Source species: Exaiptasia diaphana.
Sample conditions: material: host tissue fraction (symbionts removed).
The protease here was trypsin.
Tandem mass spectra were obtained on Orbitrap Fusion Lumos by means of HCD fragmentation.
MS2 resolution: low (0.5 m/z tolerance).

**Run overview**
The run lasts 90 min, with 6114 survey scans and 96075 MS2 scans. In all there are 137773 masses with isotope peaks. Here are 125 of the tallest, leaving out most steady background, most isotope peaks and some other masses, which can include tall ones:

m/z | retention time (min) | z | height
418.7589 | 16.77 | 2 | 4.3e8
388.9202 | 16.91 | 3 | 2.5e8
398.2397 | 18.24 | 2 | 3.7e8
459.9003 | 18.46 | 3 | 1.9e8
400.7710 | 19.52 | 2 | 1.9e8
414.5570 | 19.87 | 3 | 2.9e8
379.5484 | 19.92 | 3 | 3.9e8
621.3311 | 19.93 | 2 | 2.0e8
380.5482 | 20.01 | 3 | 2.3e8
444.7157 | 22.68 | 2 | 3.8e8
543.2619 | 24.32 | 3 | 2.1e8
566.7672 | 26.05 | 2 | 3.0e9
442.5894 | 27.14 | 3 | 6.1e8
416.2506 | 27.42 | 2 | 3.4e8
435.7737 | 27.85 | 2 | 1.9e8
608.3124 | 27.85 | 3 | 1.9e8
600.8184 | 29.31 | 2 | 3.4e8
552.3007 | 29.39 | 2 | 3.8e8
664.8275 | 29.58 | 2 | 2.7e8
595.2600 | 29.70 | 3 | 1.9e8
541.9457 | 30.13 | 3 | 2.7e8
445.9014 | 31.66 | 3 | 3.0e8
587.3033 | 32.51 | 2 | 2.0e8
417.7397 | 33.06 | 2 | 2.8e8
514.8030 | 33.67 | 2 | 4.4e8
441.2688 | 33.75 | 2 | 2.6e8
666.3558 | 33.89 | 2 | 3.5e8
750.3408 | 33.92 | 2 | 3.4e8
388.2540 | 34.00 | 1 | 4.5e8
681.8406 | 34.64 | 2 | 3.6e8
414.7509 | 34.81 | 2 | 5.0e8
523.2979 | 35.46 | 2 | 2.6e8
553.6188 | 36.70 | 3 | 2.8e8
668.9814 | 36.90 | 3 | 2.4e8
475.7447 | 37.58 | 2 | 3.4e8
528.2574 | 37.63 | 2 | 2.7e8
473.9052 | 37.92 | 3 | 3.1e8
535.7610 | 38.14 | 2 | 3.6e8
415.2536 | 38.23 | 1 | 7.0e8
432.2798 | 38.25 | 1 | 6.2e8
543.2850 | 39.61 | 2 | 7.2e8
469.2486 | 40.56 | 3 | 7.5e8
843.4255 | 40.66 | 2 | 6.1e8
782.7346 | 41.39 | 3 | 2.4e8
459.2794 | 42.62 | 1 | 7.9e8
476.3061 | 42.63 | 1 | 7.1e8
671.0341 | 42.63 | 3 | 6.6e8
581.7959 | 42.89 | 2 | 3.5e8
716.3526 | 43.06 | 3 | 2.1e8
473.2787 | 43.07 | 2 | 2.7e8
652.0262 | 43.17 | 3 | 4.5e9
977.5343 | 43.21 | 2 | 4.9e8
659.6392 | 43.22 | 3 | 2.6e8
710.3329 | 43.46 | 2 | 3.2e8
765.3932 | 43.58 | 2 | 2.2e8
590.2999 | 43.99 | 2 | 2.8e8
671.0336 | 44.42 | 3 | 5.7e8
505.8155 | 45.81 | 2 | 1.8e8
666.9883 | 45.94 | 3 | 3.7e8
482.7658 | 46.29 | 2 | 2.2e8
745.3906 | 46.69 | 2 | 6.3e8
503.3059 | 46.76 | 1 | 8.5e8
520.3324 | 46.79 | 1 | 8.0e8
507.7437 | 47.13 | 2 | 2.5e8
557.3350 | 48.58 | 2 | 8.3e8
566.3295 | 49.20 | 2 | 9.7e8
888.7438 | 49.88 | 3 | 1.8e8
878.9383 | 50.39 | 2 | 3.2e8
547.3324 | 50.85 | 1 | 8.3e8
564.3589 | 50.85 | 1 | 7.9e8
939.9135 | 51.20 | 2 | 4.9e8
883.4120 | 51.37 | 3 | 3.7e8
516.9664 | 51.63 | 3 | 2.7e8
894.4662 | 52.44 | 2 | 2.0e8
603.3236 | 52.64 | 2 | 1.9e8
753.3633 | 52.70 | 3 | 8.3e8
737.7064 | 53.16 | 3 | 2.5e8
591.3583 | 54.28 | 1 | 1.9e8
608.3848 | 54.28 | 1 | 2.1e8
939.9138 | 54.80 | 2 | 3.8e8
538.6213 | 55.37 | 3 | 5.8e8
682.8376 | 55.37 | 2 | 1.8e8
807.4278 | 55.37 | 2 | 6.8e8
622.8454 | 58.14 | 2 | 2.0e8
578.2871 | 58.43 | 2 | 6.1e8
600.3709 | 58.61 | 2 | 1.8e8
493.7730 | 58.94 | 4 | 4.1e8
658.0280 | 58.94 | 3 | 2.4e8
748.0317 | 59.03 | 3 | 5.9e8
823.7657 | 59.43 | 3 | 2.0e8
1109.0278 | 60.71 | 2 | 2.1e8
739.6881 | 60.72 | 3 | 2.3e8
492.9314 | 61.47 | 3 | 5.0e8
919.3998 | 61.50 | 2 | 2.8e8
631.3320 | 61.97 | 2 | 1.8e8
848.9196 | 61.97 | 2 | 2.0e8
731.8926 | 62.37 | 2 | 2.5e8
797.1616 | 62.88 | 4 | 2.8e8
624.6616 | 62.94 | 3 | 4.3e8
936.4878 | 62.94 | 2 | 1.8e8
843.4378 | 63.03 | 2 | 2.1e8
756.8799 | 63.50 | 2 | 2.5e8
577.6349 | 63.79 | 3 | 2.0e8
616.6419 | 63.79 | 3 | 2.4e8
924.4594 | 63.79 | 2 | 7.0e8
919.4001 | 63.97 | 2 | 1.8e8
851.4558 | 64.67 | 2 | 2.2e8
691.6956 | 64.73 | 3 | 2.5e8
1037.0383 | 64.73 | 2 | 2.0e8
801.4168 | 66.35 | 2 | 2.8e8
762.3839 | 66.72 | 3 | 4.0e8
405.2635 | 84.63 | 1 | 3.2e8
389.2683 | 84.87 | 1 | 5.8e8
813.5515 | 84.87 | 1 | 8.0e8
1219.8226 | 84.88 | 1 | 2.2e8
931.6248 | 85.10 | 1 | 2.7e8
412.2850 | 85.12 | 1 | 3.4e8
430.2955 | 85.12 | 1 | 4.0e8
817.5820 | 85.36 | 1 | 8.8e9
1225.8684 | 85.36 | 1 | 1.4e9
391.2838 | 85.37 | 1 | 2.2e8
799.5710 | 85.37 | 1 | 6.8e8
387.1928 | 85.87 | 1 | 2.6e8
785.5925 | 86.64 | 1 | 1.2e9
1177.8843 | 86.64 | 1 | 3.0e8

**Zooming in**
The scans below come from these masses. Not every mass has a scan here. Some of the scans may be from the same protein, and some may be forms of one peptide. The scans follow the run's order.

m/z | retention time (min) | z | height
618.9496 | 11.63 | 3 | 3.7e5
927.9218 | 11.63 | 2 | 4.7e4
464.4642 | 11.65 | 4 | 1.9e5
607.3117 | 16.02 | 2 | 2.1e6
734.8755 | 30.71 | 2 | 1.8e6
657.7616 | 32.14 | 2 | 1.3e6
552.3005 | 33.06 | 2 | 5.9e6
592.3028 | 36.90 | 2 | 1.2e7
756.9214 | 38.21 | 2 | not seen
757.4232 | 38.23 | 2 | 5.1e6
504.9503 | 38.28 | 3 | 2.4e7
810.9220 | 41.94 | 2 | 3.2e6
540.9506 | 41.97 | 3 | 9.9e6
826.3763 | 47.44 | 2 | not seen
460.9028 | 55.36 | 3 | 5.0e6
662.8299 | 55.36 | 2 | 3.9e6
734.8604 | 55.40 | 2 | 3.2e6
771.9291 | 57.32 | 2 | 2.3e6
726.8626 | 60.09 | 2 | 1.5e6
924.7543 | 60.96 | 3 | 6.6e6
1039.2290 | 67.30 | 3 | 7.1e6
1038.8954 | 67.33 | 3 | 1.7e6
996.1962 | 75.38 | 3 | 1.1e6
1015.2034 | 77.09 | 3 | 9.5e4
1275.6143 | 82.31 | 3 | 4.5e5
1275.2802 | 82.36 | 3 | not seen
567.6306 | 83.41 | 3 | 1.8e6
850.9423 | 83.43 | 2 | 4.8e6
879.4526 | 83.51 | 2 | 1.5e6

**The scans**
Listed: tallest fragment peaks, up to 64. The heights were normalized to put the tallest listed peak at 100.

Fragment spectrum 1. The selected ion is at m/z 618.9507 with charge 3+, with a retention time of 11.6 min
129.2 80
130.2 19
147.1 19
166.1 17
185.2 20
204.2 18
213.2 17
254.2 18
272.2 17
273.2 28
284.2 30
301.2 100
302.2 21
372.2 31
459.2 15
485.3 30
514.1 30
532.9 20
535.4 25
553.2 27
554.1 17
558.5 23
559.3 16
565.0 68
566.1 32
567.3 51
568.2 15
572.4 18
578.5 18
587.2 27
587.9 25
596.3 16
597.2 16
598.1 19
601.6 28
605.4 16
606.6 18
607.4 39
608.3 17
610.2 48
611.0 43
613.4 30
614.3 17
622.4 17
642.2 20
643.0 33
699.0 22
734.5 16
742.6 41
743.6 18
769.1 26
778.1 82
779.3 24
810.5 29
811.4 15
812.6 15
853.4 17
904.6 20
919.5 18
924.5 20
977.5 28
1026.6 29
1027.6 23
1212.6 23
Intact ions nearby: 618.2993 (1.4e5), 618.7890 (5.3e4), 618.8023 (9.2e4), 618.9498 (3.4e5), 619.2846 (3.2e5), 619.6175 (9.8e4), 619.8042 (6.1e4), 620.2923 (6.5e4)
Peptide candidates: {"YHASLAGESESTHSGHGK": "almost certain, 99%"}
Protein: C2 domain-containing protein (A0A913YG55)
Identified fragments:
147.1 y1
204.2 y2
485.3 y5
622.4 y6
810.5 y8
1026.6 y10
578.5 y11^2+
1212.6 y12
699.0 y14^2+
742.6 y15^2+
778.1 y16^2+
565.0 y17^3+
301.2 b2
372.2 b3
459.2 b4
572.4 b5
129.2 y1-H2O
605.4 y6-NH3
769.1 y16-H2O^2+
273.2 a2
1027.6 y10 isotope

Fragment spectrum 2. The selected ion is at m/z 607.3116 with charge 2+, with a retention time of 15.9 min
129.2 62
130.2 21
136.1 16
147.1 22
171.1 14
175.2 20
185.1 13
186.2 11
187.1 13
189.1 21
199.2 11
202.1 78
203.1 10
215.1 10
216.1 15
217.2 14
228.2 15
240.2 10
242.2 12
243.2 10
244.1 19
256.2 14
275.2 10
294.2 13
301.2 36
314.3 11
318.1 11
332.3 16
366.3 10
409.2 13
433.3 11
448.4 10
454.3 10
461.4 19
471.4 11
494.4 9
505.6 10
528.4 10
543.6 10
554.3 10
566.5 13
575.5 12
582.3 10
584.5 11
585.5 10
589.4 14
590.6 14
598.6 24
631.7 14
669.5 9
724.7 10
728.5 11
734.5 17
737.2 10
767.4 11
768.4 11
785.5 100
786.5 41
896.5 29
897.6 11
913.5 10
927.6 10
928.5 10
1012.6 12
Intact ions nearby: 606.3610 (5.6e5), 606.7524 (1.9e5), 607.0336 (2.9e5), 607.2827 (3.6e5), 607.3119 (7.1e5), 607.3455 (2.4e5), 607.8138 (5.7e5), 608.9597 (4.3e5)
Peptide candidates: {"SNVQPNIEQGK": "almost certain, 98%"}
Protein: C2 domain-containing protein (A0A913YG55)
Identified fragments:
147.1 y1
332.3 y3
461.4 y4
785.5 y7
913.5 y8
1012.6 y9
202.1 b2
301.2 b3
129.2 y1-H2O
187.1 y2-NH3
314.3 y3-H2O
896.5 y8-NH3
185.1 b2-NH3
598.6 precursor-H2O^2+
786.5 y7 isotope
897.6 y8-NH3 isotope

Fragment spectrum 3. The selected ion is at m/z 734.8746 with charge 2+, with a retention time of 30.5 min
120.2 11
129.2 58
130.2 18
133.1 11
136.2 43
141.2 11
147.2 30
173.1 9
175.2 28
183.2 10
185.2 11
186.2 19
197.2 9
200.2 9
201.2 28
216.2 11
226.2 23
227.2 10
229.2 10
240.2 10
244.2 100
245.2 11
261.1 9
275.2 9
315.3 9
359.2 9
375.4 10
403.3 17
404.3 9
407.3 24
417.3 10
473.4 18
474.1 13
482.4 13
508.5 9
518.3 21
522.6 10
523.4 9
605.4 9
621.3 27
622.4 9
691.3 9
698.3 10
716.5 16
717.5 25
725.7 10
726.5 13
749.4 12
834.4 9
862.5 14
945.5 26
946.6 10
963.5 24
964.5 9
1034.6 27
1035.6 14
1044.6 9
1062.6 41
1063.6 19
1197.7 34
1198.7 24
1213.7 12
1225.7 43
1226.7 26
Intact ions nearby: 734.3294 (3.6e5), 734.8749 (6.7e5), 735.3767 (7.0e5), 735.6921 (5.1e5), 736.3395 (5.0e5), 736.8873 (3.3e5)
Peptide candidates: {"ERGYDQLTVYPK": "almost certain, 98%"}
Protein: C2 domain-containing protein (A0A913YG55)
Identified fragments:
147.2 y1
244.2 y2
407.3 y3
621.3 b5
749.4 b6
375.4 b6^2+
862.5 b7
1062.6 b9
1225.7 b10
129.2 y1-H2O
226.2 y2-H2O
1044.6 b9-H2O
315.3 a3
1034.6 a9
1197.7 a10
482.4 y8^2+ or b8^2+
945.5 b8-H2O or y8-H2O
963.5 y8 or b8
136.2 Imm-Y
622.4 b5 isotope
1063.6 b9 isotope
1226.7 b10 isotope

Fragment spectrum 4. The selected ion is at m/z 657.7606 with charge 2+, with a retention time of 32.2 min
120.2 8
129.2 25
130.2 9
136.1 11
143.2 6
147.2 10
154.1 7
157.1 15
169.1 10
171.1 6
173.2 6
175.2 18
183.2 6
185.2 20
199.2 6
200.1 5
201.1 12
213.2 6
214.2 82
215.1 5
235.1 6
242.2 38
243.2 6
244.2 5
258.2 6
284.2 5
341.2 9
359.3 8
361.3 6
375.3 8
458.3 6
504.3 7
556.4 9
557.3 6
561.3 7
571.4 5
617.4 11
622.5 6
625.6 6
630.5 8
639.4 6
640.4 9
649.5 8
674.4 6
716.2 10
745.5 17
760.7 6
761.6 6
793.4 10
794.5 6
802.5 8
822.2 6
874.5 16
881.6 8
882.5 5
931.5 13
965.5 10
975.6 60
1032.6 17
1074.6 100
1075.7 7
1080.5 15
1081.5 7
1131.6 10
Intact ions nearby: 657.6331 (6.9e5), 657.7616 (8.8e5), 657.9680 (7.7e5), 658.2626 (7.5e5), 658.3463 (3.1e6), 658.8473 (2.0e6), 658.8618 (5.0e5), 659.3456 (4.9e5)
Peptide candidates: {"SM(ox)DGDGNFNWR": "highly likely, 90%"}
Protein: C2 domain-containing protein (A0A913YG55)
Identified fragments:
175.2 y1
361.3 y2
622.5 y4
793.4 y6
965.5 y8
1080.5 y9
235.1 b2
157.1 y1-H2O
458.3 y3-NH3
504.3 b5-H2O
561.3 b6-H2O
822.2 b8-H2O
120.2 Imm-F
794.5 y6 isotope
1081.5 y9 isotope

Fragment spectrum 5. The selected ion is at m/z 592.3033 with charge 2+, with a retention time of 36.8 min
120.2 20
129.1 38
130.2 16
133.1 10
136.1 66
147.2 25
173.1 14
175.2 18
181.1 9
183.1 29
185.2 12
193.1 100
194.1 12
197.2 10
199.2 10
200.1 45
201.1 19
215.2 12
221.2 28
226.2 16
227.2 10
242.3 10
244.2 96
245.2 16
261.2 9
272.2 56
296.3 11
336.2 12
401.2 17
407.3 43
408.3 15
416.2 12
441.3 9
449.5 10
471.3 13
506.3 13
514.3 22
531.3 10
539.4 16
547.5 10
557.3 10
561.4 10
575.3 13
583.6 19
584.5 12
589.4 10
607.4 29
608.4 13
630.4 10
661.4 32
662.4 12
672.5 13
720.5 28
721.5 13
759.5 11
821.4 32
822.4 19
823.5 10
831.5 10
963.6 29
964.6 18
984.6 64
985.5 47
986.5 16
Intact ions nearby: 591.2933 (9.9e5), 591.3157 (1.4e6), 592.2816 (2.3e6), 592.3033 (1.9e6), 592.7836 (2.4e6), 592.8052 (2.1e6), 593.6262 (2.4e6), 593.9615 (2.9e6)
Compared with scan 3, this peptide measures about 285.14 Da lighter. Shared peaks include that scan's y1, y2 and y3. Moved by the same mass: that scan's b5 to 336.2 (b3 here).
Peptide candidates: {"GYDQLTVYPK": "almost certain, 99%"}
Protein: C2 domain-containing protein (A0A913YG55)
Identified fragments:
147.2 y1
244.2 y2
407.3 y3
506.3 y4
607.4 y5
720.5 y6
963.6 y8
221.2 b2
336.2 b3
129.1 y1-H2O
589.4 y5-H2O
831.5 y7-NH3
661.4 b6-NH3
759.5 b7-H2O
193.1 a2
583.6 precursor-H2O^2+
136.1 Imm-Y
408.3 y3 isotope
608.4 y5 isotope
662.4 b6-NH3 isotope
721.5 y6 isotope
964.6 y8 isotope

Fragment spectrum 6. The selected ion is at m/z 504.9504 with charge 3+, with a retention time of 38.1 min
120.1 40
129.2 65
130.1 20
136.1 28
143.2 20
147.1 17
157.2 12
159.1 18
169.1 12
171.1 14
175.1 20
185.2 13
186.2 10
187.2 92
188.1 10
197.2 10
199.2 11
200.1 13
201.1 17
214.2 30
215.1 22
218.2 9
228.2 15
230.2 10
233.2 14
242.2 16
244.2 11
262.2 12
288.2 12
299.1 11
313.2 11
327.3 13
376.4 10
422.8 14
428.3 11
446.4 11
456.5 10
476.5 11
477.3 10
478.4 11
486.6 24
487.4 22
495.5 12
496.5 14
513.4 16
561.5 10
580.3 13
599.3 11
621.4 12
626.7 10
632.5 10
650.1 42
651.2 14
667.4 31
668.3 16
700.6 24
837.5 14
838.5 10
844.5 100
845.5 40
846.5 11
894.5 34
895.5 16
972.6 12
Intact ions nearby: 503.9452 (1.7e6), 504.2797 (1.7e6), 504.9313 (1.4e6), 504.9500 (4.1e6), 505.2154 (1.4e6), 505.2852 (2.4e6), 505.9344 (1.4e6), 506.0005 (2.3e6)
Peptide candidates: {"DVGGVLKPSVDVTAR": "almost certain, 99%"}
Protein: C2 domain-containing protein (A0A913YG55)
Identified fragments:
175.1 y1
446.4 y4
561.5 y5
844.5 y8
422.8 y8^2+
972.6 y9
621.4 y12^2+
650.1 y13^2+
157.2 y1-H2O
197.2 b2-H2O
187.2 a2
244.2 a3
428.3 b5 or y4-H2O
845.5 y8 isotope

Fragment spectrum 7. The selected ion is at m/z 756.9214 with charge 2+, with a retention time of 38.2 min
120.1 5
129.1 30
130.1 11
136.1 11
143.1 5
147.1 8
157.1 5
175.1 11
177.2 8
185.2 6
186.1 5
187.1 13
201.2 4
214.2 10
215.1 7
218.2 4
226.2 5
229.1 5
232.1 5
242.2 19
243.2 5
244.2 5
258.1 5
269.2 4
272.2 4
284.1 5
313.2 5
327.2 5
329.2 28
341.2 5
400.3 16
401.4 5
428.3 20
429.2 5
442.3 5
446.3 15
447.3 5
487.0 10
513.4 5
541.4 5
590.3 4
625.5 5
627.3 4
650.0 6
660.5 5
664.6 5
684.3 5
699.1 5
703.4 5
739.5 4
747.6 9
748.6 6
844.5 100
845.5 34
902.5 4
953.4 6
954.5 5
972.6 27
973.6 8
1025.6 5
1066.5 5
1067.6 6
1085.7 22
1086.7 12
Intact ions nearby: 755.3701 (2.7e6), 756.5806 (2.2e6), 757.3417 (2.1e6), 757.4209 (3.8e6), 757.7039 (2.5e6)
The same neutral mass as scan 6, in a different charge state and at about the same time. The peaks in common include scan 6's y1, y4, y8, y9 and y13^2+.
Peptide candidates: {"DVGGVLKPSVDVTAR": "almost certain, 99%"}
Protein: C2 domain-containing protein (A0A913YG55)
Identified fragments:
175.1 y1
446.3 y4
660.5 y6
747.6 y7
844.5 y8
972.6 y9
487.0 y9^2+
1085.7 y10
650.0 y13^2+
215.1 b2
272.2 b3
329.2 b4
428.3 b5
541.4 b6
1067.6 b11
157.1 y1-H2O
229.1 y2-NH3
187.1 a2
400.3 a5
513.4 a6
447.3 y4 isotope
748.6 y7 isotope
845.5 y8 isotope
973.6 y9 isotope
1086.7 y10 isotope

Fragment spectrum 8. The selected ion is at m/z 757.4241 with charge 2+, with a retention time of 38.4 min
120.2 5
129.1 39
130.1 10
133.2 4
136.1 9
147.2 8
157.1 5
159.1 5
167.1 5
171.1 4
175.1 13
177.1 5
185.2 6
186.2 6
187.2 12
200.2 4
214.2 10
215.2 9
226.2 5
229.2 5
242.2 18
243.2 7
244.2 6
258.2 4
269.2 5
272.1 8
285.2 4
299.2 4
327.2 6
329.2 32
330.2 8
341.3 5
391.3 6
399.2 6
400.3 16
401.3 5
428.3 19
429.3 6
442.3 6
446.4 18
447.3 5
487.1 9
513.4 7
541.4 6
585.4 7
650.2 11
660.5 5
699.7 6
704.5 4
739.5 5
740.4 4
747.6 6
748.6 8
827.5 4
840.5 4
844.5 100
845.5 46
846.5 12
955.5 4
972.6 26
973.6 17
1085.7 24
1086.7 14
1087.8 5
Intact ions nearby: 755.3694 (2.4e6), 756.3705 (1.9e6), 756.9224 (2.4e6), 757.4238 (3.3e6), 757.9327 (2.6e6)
Peptide candidates: {"DVGGVLKPSVDVTAR picked at isotope +1": "almost certain, 99%"}
Protein: C2 domain-containing protein (A0A913YG55)
Identified fragments:
175.1 y1
446.4 y4
660.5 y6
747.6 y7
844.5 y8
972.6 y9
487.1 y9^2+
1085.7 y10
650.2 y13^2+
699.7 y14^2+
272.1 b3
329.2 b4
428.3 b5
541.4 b6
229.2 y2-NH3
827.5 y8-NH3
955.5 y9-NH3
187.2 a2
400.3 a5
513.4 a6
447.3 y4 isotope
845.5 y8 isotope
973.6 y9 isotope
1086.7 y10 isotope

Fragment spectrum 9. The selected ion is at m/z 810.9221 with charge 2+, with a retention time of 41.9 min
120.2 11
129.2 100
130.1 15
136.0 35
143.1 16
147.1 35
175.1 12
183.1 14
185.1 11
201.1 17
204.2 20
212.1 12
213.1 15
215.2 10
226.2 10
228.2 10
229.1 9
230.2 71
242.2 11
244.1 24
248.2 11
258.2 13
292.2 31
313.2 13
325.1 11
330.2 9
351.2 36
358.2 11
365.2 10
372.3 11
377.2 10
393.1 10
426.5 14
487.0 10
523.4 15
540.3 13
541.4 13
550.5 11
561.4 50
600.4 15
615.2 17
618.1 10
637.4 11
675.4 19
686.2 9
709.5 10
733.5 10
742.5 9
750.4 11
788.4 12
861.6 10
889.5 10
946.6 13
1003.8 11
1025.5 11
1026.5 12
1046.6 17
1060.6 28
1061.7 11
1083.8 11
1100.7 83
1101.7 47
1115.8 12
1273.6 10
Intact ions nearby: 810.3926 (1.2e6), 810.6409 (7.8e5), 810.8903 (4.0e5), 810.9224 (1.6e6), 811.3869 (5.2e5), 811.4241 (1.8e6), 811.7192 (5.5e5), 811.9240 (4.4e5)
Peptide candidates: {"DNYKPNTLNPIFGK": "almost certain, 99%"}
Protein: C2 domain-containing protein (A0A913YG55)
Identified fragments:
147.1 y1
204.2 y2
351.2 y3
561.4 y5
675.4 y6
788.4 y7
889.5 y8
1100.7 y10
615.2 y11^2+
230.2 b2
393.1 b3
946.6 b8
1060.6 b9
709.5 b12^2+
129.2 y1-H2O
212.1 b2-H2O
213.1 b2-NH3
600.4 b5-H2O
365.2 a3
120.2 Imm-F
136.0 Imm-Y
1061.7 b9 isotope
1101.7 y10 isotope

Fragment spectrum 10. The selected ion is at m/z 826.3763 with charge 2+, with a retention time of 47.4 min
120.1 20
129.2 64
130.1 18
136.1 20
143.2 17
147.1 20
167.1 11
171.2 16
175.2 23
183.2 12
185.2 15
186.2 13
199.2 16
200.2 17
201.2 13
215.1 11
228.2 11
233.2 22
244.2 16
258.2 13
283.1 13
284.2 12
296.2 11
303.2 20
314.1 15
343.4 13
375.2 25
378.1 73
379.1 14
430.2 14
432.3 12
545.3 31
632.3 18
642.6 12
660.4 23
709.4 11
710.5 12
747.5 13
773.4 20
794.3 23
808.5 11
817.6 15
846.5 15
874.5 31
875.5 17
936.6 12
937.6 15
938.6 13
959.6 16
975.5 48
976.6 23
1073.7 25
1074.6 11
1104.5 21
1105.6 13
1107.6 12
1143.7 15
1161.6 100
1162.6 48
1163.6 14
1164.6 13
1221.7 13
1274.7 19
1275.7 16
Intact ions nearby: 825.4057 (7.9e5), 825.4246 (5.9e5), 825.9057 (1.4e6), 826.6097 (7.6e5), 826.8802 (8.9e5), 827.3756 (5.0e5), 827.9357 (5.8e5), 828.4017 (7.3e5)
Peptide candidates: {"DDM(ox)IGETTIDLEQR": "almost certain, 99%"}
Protein: C2 domain-containing protein (A0A913YG55)
Identified fragments:
175.2 y1
303.2 y2
432.3 y3
545.3 y4
660.4 y5
773.4 y6
874.5 y7
975.5 y8
1104.5 y9
1161.6 y10
1274.7 y11
378.1 b3
817.6 precursor-H2O^2+
379.1 b3 isotope
875.5 y7 isotope
976.6 y8 isotope
1105.6 y9 isotope
1162.6 y10 isotope
1275.7 y11 isotope

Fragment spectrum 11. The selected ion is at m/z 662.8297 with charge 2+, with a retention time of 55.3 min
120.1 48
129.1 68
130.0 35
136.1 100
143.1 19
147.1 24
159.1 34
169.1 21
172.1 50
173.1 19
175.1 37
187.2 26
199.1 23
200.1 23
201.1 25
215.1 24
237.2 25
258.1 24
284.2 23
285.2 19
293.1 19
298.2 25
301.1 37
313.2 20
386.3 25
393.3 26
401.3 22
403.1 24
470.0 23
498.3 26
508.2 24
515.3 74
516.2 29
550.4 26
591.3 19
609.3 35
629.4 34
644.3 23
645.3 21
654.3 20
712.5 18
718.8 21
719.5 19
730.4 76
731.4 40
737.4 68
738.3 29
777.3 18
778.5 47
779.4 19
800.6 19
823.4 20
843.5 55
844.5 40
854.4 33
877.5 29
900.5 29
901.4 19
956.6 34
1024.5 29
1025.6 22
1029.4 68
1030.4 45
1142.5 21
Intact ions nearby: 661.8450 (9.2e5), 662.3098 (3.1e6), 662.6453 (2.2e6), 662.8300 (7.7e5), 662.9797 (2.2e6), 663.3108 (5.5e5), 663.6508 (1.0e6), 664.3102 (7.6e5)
Peptide candidates: {"NGEFVDLFQQK": "almost certain, 98%"}
Protein: C2 domain-containing protein (A0A913YG55)
Identified fragments:
147.1 y1
403.1 y3
550.4 y4
778.5 y6
877.5 y7
1024.5 y8
172.1 b2
301.1 b3
129.1 y1-H2O
258.1 y2-NH3
386.3 y3-NH3
284.2 b3-NH3
644.3 b6-H2O
120.1 Imm-F
779.4 y6 isotope
1025.6 y8 isotope

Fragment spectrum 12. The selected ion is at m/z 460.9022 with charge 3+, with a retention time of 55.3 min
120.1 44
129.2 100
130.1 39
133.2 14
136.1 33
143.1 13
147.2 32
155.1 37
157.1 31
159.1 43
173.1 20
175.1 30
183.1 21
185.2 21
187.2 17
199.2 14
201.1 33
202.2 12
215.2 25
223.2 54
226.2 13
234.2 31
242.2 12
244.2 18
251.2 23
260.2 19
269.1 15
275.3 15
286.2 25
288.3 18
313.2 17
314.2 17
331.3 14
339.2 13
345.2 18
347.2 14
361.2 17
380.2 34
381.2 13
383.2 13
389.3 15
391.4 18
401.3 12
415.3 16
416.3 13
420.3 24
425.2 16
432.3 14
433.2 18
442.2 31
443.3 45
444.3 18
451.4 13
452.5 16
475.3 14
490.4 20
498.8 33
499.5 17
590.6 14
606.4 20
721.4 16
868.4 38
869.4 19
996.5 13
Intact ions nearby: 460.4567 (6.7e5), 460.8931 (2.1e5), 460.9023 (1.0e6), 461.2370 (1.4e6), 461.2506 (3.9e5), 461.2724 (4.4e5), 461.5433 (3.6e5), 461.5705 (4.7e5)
Peptide candidates: {"EAAIKFDWWSK": "almost certain, 99%"}
Protein: C2 domain-containing protein (A0A913YG55)
Identified fragments:
147.2 y1
234.2 y2
420.3 y3
606.4 y4
721.4 y5
361.2 y5^2+
868.4 y6
996.5 y7
498.8 y7^2+
201.1 b2
129.2 y1-H2O
183.1 b2-H2O
173.1 a2
244.2 a3
120.1 Imm-F
159.1 Imm-W
869.4 y6 isotope

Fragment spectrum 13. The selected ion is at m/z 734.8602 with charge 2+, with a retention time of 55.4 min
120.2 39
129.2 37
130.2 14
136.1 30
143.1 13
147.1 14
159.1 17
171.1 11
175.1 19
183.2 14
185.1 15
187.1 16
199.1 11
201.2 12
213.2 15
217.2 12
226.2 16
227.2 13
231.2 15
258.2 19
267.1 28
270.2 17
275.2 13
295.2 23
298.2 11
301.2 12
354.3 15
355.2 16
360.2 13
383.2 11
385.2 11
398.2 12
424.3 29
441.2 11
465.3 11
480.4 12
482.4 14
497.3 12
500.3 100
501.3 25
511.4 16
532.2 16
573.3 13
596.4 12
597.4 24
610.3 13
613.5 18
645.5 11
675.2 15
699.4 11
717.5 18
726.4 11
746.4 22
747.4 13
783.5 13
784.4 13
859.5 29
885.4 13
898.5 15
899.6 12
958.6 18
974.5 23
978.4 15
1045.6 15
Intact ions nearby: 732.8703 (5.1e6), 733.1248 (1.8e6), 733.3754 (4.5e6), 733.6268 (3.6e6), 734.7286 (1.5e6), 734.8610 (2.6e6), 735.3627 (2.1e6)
Peptide candidates: {"M(ox)FEFDAVIPQQK": "almost certain, 99%"}
Protein: C2 domain-containing protein (A0A913YG55)
Identified fragments:
147.1 y1
275.2 y2
500.3 y4
613.5 y5
783.5 y7
898.5 y8
1045.6 y9
295.2 b2
424.3 b3
129.2 y1-H2O
258.2 y2-NH3
482.4 y4-H2O
596.4 y5-NH3
267.1 a2
501.3 y4 isotope

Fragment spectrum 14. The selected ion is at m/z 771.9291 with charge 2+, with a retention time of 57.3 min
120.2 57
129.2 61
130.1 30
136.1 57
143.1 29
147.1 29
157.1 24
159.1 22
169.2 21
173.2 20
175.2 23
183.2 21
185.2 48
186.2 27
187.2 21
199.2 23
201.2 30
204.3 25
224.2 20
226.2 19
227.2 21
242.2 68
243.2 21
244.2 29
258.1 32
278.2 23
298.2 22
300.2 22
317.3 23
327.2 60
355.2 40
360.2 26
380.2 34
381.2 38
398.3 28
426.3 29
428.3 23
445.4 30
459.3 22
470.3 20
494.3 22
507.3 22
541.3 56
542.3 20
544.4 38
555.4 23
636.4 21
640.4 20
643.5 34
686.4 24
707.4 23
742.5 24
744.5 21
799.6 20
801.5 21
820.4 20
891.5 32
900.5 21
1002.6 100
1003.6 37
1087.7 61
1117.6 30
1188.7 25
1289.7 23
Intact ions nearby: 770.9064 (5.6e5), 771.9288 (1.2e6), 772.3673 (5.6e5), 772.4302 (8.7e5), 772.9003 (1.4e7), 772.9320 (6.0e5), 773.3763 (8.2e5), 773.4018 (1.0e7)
Peptide candidates: {"PSGLADPYVVVQLGK": "almost certain, 99%"}
Protein: C2 domain-containing protein (A0A913YG55)
Identified fragments:
147.1 y1
204.3 y2
317.3 y3
445.4 y4
544.4 y5
643.5 y6
742.5 y7
1002.6 y9
1117.6 y10
1188.7 y11
185.2 b2
242.2 b3
355.2 b4
426.3 b5
541.3 b6
801.5 b8
900.5 b9
129.2 y1-H2O
300.2 y3-NH3
428.3 y4-NH3
224.2 b3-H2O
157.1 a2
327.2 a4
398.3 a5
136.1 Imm-Y
542.3 b6 isotope
1003.6 y9 isotope

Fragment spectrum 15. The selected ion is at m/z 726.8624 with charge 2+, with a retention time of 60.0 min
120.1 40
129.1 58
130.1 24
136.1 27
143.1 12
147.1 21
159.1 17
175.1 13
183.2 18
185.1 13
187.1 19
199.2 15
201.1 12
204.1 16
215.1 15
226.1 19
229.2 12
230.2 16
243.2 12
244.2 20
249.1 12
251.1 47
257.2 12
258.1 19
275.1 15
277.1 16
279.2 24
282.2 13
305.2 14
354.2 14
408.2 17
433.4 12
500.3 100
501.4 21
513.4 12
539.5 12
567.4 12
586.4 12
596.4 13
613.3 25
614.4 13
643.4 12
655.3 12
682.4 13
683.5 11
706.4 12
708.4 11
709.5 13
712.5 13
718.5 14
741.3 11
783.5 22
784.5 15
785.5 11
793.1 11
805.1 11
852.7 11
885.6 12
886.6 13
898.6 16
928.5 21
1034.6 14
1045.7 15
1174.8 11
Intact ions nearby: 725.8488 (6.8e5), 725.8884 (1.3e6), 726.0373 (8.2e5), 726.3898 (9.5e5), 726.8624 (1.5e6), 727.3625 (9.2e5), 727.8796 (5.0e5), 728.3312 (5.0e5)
Compared with scan 13, this peptide measures about 16.00 Da lighter. Shared peaks include scan 13's y1, y2, y4, y5, y7, y8 and y9. Shifted by that mass: scan 13's b2 to 279.2, b3 to 408.2.
Peptide candidates: {"MFEFDAVIPQQK": "almost certain, 99%"}
Protein: C2 domain-containing protein (A0A913YG55)
Identified fragments:
147.1 y1
275.1 y2
500.3 y4
613.3 y5
712.5 y6
783.5 y7
898.6 y8
1045.7 y9
279.2 b2
408.2 b3
741.3 b6
129.1 y1-H2O
257.2 y2-H2O
596.4 y5-NH3
251.1 a2
120.1 Imm-F
501.4 y4 isotope
614.4 y5 isotope

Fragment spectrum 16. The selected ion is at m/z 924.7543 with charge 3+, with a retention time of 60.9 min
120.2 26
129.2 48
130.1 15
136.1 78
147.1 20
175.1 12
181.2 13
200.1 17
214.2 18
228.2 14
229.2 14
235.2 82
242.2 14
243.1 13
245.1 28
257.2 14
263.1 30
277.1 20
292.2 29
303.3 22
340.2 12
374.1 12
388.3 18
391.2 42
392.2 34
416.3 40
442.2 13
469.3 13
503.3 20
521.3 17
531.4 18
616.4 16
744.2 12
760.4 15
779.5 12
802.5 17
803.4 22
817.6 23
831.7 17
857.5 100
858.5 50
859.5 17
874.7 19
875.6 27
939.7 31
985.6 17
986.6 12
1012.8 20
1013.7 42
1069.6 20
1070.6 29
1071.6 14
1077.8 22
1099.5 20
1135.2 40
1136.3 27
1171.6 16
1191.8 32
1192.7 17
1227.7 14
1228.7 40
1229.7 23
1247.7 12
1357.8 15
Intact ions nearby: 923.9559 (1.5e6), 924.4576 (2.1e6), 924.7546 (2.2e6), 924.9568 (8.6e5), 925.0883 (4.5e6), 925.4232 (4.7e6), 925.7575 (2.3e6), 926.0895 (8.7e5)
Peptide candidates: {"VYQLDEFEDFEEENKPNDDLGVK": "almost certain, 99%"}
Protein: C2 domain-containing protein (A0A913YG55)
Identified fragments:
147.1 y1
303.3 y3
416.3 y4
531.4 y5
760.4 y7
857.5 y8
985.6 y9
1099.5 y10
1228.7 y11
1357.8 y12
744.2 y13^2+
817.6 y14^2+
939.7 y16^2+
1077.8 y18^2+
1135.2 y19^2+
1191.8 y20^2+
263.1 b2
391.2 b3
129.2 y1-H2O
228.2 y2-H2O
245.1 b2-H2O
235.2 a2
120.2 Imm-F
136.1 Imm-Y
858.5 y8 isotope
986.6 y9 isotope
1229.7 y11 isotope

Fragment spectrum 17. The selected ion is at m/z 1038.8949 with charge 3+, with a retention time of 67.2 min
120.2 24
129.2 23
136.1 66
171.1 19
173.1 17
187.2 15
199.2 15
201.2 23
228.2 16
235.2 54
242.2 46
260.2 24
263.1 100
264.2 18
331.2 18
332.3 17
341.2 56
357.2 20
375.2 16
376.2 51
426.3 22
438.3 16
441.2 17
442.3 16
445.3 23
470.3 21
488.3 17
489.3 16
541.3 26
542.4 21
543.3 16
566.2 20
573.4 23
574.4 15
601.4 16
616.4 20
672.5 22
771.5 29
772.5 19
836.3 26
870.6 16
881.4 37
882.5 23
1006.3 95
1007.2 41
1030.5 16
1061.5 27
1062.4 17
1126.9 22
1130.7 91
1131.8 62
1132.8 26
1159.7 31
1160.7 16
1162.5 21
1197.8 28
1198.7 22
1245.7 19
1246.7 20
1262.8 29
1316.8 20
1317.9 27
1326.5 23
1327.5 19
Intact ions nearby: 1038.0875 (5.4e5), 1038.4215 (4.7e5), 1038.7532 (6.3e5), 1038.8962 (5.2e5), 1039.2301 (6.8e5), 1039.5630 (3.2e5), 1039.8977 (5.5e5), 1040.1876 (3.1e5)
Peptide candidates: {"VYIISATDLQPQDPSGLADPYVVVQLGKK": "almost certain, 99%"}
Protein: C2 domain-containing protein (A0A913YG55)
Identified fragments:
332.3 y3
445.3 y4
573.4 y5
672.5 y6
771.5 y7
870.6 y8
1130.7 y10
1245.7 y11
1316.8 y12
836.3 y16^2+
1006.3 y19^2+
1126.9 y21^2+
263.1 b2
376.2 b3
1262.8 b24-H2O^2+
235.2 a2
136.1 Imm-Y
1131.8 y10 isotope

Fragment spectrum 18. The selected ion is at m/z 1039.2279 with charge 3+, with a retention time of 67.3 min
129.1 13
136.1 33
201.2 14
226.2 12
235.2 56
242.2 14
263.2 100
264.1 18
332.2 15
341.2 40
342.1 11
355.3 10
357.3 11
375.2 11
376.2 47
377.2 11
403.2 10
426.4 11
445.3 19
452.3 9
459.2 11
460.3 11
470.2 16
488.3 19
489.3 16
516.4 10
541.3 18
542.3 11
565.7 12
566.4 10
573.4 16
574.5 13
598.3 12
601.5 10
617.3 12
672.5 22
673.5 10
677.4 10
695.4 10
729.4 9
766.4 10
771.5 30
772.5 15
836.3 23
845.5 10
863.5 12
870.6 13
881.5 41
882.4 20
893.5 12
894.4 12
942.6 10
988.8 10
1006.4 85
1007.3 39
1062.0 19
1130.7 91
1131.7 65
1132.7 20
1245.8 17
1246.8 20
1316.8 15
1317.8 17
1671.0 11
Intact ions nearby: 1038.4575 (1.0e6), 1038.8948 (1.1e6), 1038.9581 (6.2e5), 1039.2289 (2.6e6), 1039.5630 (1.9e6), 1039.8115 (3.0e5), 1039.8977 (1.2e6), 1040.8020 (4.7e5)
Peptide candidates: {"VYIISATDLQPQDPSGLADPYVVVQLGKK picked at isotope +1": "almost certain, 98%"}
Protein: C2 domain-containing protein (A0A913YG55)
Identified fragments:
332.2 y3
445.3 y4
573.4 y5
672.5 y6
771.5 y7
870.6 y8
1130.7 y10
1245.8 y11
1316.8 y12
1671.0 y16
836.3 y16^2+
893.5 y17^2+
1006.4 y19^2+
263.2 b2
376.2 b3
863.5 b8
601.5 b11^2+
129.1 y1-H2O
845.5 b8-H2O
235.2 a2
136.1 Imm-Y
377.2 b3 isotope
673.5 y6 isotope
772.5 y7 isotope
1131.7 y10 isotope

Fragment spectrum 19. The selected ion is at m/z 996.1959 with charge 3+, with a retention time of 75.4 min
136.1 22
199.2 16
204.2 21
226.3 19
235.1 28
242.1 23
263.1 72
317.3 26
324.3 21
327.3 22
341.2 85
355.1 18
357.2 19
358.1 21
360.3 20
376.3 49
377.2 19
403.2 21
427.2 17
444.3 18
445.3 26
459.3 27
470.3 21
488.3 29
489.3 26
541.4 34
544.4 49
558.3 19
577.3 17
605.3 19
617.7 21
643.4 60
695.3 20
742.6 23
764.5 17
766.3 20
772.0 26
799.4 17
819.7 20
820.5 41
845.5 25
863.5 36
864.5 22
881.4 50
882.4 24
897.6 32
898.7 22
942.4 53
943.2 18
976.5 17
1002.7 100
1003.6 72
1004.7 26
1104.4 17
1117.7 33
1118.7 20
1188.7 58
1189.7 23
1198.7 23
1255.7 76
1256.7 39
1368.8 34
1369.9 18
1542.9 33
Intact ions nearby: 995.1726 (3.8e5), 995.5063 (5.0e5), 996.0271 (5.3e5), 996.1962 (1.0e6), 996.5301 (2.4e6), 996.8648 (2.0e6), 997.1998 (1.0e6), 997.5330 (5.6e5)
Compared with scan 17, the neutral mass is about 128.10 Da lighter. Recurring here: scan 17's b2 and b3. Moved by the same mass: scan 17's y3 to 204.2 (y2 here), y4 to 317.3 (y3 here), y5 to 445.3 (y4 here), y6 to 544.4 (y5 here), y7 to 643.4 (y6 here).
Peptide candidates: {"VYIISATDLQPQDPSGLADPYVVVQLGK": "almost certain, 99%"}
Protein: C2 domain-containing protein (A0A913YG55)
Identified fragments:
204.2 y2
317.3 y3
445.3 y4
544.4 y5
643.4 y6
742.6 y7
1002.7 y9
1117.7 y10
1188.7 y11
1542.9 y15
942.4 y18^2+
263.1 b2
376.3 b3
324.3 b6^2+
863.5 b8
976.5 b9
427.2 y4-H2O
820.5 y16-H2O^2+
558.3 b5-H2O
845.5 b8-H2O
235.1 a2
136.1 Imm-Y
864.5 b8 isotope
1003.6 y9 isotope
1118.7 y10 isotope
1189.7 y11 isotope

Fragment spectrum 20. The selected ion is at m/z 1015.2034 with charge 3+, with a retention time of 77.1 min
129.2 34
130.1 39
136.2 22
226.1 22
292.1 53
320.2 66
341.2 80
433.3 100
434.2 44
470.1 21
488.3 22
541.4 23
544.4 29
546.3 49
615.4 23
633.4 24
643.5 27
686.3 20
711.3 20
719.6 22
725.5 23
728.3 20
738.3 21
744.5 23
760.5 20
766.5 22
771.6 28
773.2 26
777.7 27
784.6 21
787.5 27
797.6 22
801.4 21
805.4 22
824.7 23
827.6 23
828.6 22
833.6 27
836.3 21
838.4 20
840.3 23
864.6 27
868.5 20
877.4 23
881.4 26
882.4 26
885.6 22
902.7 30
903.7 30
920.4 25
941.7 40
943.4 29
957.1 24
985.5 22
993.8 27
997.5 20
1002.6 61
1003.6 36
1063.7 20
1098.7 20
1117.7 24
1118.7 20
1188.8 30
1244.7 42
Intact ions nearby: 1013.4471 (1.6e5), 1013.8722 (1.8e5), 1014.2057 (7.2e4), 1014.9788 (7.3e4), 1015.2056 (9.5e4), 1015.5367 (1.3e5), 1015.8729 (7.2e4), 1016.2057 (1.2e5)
Peptide candidates: {"(cam)-VYIISATDLQPQDPSGLADPYVVVQLGK": "about even, 40%", "none of these": "about even, 60%"}
Protein: C2 domain-containing protein (A0A913YG55), if the peptide is right
Identified fragments:
544.4 y5
643.5 y6
1002.6 y9
1117.7 y10
1188.8 y11
320.2 b2
433.3 b3
546.3 b4
633.4 b5
805.4 b7
920.4 b8
130.1 y1-NH3
725.5 y7-NH3
615.4 b5-H2O
686.3 b6-H2O
787.5 b7-H2O
292.1 a2
129.2 a1 or y1-H2O
136.2 Imm-Y
1003.6 y9 isotope
1118.7 y10 isotope

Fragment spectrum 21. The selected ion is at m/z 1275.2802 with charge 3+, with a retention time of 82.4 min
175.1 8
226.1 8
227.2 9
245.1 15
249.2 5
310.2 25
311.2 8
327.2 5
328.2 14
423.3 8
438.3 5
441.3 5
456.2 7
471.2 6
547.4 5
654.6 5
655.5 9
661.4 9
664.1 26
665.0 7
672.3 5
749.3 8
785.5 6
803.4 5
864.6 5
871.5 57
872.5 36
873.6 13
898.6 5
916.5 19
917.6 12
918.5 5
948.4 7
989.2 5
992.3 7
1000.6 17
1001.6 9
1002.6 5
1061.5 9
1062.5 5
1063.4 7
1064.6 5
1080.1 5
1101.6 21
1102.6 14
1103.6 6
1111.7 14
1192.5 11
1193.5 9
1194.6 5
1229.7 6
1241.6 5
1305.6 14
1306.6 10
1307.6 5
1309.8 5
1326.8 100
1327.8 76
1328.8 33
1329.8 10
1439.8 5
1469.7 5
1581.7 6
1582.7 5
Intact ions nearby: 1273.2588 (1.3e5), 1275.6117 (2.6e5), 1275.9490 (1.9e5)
Peptide candidates: {"IYPM(ox)PEYDGGEAELPETLFTNLPQTEPINC(cam)LVR picked at isotope +1": "highly likely, 85%", "none of these": "less likely, 15%"}
Protein: C2 domain-containing protein (A0A913YG55)
Identified fragments:
175.1 y1
547.4 y4
661.4 y5
871.5 y7
1000.6 y8
1101.6 y9
1229.7 y10
1326.8 y11
664.1 y11^2+
1439.8 y12
1581.7 b14
1192.5 b21^2+
1309.8 y11-NH3
249.2 a2
872.5 y7 isotope
1001.6 y8 isotope
1102.6 y9 isotope
1327.8 y11 isotope
1582.7 b14 isotope

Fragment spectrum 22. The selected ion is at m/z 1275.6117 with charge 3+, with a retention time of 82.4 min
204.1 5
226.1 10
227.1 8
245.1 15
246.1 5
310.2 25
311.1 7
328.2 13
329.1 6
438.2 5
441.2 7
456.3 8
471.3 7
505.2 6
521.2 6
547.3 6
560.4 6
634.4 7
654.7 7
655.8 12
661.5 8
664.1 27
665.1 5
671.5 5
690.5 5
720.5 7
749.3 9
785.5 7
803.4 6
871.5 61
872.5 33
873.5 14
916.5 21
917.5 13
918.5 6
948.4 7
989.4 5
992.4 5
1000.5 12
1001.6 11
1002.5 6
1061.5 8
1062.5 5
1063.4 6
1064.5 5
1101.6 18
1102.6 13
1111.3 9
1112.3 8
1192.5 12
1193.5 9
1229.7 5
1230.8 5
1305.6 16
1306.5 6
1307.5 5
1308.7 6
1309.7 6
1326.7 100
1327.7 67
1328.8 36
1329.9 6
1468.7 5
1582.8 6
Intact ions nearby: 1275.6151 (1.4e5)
Peptide candidates: {"IYPM(ox)PEYDGGEAELPETLFTNLPQTEPINC(cam)LVR picked at isotope +2": "highly likely, 85%", "none of these": "less likely, 15%"}
Protein: C2 domain-containing protein (A0A913YG55)
Identified fragments:
547.3 y4
661.5 y5
871.5 y7
1000.5 y8
1101.6 y9
1229.7 y10
1326.7 y11
664.1 y11^2+
720.5 y12^2+
521.2 b4
1468.7 b13
1192.5 b21^2+
1308.7 y11-H2O
1309.7 y11-NH3
1111.3 a10
872.5 y7 isotope
1102.6 y9 isotope
1327.7 y11 isotope

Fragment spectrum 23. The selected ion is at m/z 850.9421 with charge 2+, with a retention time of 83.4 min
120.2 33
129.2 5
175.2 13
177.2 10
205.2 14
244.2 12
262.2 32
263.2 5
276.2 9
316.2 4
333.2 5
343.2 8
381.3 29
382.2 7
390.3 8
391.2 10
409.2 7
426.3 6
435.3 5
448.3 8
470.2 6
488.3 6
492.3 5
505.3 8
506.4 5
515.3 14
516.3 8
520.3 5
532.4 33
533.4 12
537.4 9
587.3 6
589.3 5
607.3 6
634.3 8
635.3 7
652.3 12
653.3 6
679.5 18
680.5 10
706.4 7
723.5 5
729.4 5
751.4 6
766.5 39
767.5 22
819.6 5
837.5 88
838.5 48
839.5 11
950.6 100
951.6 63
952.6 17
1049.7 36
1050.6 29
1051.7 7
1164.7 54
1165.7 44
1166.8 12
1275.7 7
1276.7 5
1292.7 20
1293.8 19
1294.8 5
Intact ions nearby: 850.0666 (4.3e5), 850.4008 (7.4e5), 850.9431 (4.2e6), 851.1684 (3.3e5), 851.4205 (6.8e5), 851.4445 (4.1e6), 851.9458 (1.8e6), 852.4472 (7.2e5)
Peptide candidates: {"FGGFQDVIASFPLFR": "almost certain, 99%"}
Protein: C2 domain-containing protein (A0A913YG55)
Identified fragments:
175.2 y1
435.3 y3
532.4 y4
679.5 y5
766.5 y6
837.5 y7
950.6 y8
1049.7 y9
1164.7 y10
1292.7 y11
205.2 b2
262.2 b3
409.2 b4
537.4 b5
652.3 b6
751.4 b7
515.3 y4-NH3
819.6 y7-H2O
1275.7 y11-NH3
244.2 b3-H2O
391.2 b4-H2O
520.3 b5-NH3
634.3 b6-H2O
177.2 a2
381.3 a4
723.5 a7
533.4 y4 isotope
653.3 b6 isotope
680.5 y5 isotope
767.5 y6 isotope
838.5 y7 isotope
951.6 y8 isotope
1050.6 y9 isotope
1165.7 y10 isotope
1276.7 y11-NH3 isotope
1293.8 y11 isotope

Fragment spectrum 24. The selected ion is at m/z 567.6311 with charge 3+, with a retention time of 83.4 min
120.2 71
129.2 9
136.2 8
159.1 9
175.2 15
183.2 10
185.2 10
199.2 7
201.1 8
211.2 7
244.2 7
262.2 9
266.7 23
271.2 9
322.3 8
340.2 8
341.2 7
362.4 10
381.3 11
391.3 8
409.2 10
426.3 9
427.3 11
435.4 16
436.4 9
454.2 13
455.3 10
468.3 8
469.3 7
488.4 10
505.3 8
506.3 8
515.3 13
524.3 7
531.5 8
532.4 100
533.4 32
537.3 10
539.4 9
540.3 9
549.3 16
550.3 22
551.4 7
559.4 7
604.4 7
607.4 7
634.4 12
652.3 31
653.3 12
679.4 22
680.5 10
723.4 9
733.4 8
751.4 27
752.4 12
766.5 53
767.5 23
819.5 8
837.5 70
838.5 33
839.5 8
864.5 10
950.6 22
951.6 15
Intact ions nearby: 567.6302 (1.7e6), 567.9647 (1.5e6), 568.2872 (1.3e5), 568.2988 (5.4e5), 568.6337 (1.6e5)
The same neutral mass as scan 23, at another charge and at about the same time. The peaks in common include scan 23's b7, y1, y3, y4, y5, y6, y7 and y8.
Peptide candidates: {"FGGFQDVIASFPLFR": "almost certain, 99%"}
Protein: C2 domain-containing protein (A0A913YG55)
Identified fragments:
175.2 y1
322.3 y2
435.4 y3
532.4 y4
266.7 y4^2+
679.4 y5
766.5 y6
837.5 y7
950.6 y8
262.2 b3
409.2 b4
537.3 b5
652.3 b6
751.4 b7
864.5 b8
468.3 b9^2+
515.3 y4-NH3
244.2 b3-H2O
391.3 b4-H2O
733.4 b7-H2O
381.3 a4
120.2 Imm-F
533.4 y4 isotope
653.3 b6 isotope
680.5 y5 isotope
752.4 b7 isotope
767.5 y6 isotope
838.5 y7 isotope
951.6 y8 isotope

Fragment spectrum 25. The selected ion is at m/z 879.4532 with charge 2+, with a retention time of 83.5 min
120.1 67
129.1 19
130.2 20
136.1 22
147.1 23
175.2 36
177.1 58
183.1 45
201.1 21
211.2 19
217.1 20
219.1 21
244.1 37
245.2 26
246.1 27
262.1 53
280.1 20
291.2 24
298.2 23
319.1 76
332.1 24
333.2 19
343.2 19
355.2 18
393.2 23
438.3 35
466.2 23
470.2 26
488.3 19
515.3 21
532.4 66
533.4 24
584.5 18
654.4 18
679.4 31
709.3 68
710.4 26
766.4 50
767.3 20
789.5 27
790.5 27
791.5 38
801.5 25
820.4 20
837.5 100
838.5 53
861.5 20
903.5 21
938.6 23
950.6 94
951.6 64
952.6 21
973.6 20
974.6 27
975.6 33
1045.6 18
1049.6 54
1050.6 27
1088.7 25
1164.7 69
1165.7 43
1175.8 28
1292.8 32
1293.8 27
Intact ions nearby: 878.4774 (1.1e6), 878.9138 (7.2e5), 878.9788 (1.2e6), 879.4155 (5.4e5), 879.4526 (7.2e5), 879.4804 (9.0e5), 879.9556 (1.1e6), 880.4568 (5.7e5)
Against scan 24, this peptide measures about 57.02 Da heavier. Recurring here: that scan's y1, y4, y5, y6, y7 and y8. Moved by the same mass: that scan's b3 to 319.1, b4 to 466.2, b6 to 709.3.
Peptide candidates: {"(cam)-FGGFQDVIASFPLFR": "about even, 50%", "none of these": "about even, 50%"}
Protein: C2 domain-containing protein (A0A913YG55), if the peptide is right
Identified fragments:
175.2 y1
532.4 y4
679.4 y5
766.4 y6
837.5 y7
950.6 y8
1049.6 y9
1164.7 y10
1292.8 y11
262.1 b2
319.1 b3
466.2 b4
709.3 b6
515.3 y4-NH3
820.4 y7-NH3
244.1 b2-H2O
903.5 b8-H2O
974.6 b9-H2O
177.1 a1
291.2 a3
438.3 a4
120.1 Imm-F
533.4 y4 isotope
710.4 b6 isotope
767.3 y6 isotope
838.5 y7 isotope
951.6 y8 isotope
1050.6 y9 isotope
1165.7 y10 isotope
1293.8 y11 isotope

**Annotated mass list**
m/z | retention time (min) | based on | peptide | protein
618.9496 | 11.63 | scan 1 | YHASLAGESESTHSGHGK | C2 domain-containing protein (A0A913YG55)
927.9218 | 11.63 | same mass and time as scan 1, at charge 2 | YHASLAGESESTHSGHGK | C2 domain-containing protein (A0A913YG55)
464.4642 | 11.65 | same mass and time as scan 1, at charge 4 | YHASLAGESESTHSGHGK | C2 domain-containing protein (A0A913YG55)
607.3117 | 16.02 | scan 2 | SNVQPNIEQGK | C2 domain-containing protein (A0A913YG55)
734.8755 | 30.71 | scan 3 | ERGYDQLTVYPK | C2 domain-containing protein (A0A913YG55)
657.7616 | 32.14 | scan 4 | SM(ox)DGDGNFNWR | C2 domain-containing protein (A0A913YG55)
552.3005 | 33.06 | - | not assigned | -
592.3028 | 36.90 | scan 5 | GYDQLTVYPK | C2 domain-containing protein (A0A913YG55)
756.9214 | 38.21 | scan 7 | DVGGVLKPSVDVTAR | C2 domain-containing protein (A0A913YG55)
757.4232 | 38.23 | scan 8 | DVGGVLKPSVDVTAR picked at isotope +1 | C2 domain-containing protein (A0A913YG55)
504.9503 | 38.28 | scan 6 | DVGGVLKPSVDVTAR | C2 domain-containing protein (A0A913YG55)
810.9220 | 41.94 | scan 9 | DNYKPNTLNPIFGK | C2 domain-containing protein (A0A913YG55)
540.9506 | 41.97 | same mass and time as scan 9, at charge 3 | DNYKPNTLNPIFGK | C2 domain-containing protein (A0A913YG55)
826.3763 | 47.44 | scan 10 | DDM(ox)IGETTIDLEQR | C2 domain-containing protein (A0A913YG55)
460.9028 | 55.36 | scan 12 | EAAIKFDWWSK | C2 domain-containing protein (A0A913YG55)
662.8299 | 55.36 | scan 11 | NGEFVDLFQQK | C2 domain-containing protein (A0A913YG55)
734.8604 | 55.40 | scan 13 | M(ox)FEFDAVIPQQK | C2 domain-containing protein (A0A913YG55)
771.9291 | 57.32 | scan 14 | PSGLADPYVVVQLGK | C2 domain-containing protein (A0A913YG55)
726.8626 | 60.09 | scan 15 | MFEFDAVIPQQK | C2 domain-containing protein (A0A913YG55)
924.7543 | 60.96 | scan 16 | VYQLDEFEDFEEENKPNDDLGVK | C2 domain-containing protein (A0A913YG55)
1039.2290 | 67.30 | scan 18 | VYIISATDLQPQDPSGLADPYVVVQLGKK picked at isotope +1 | C2 domain-containing protein (A0A913YG55)
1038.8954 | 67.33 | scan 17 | VYIISATDLQPQDPSGLADPYVVVQLGKK | C2 domain-containing protein (A0A913YG55)
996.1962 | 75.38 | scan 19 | VYIISATDLQPQDPSGLADPYVVVQLGK | C2 domain-containing protein (A0A913YG55)
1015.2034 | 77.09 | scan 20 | (cam)-VYIISATDLQPQDPSGLADPYVVVQLGK (only a guess) | C2 domain-containing protein (A0A913YG55), if the peptide is right
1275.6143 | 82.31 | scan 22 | IYPM(ox)PEYDGGEAELPETLFTNLPQTEPINC(cam)LVR picked at isotope +2 | C2 domain-containing protein (A0A913YG55)
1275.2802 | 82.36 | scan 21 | IYPM(ox)PEYDGGEAELPETLFTNLPQTEPINC(cam)LVR picked at isotope +1 | C2 domain-containing protein (A0A913YG55)
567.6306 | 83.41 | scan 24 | FGGFQDVIASFPLFR | C2 domain-containing protein (A0A913YG55)
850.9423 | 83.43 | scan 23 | FGGFQDVIASFPLFR | C2 domain-containing protein (A0A913YG55)
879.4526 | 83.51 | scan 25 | (cam)-FGGFQDVIASFPLFR (uncertain) | C2 domain-containing protein (A0A913YG55), if the peptide is right

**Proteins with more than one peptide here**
- Scans 1, 2, 3, 4, 5, 6, 7, 8, 9, 10, 11, 12, 13, 14, 15, 16, 17, 18, 19, 21, 22, 23 and 24: 17 peptides of C2 domain-containing protein (A0A913YG55). These scans cover residues 1279-1307, 1331-1342, 1350-1364, 1391-1452, 1458-1483, 1498-1511, 1575-1597, 1623-1633, 1644-1658, 1712-1722 and 1803-1813 of its 1926 residues. Scans 20 and 25 may belong here too.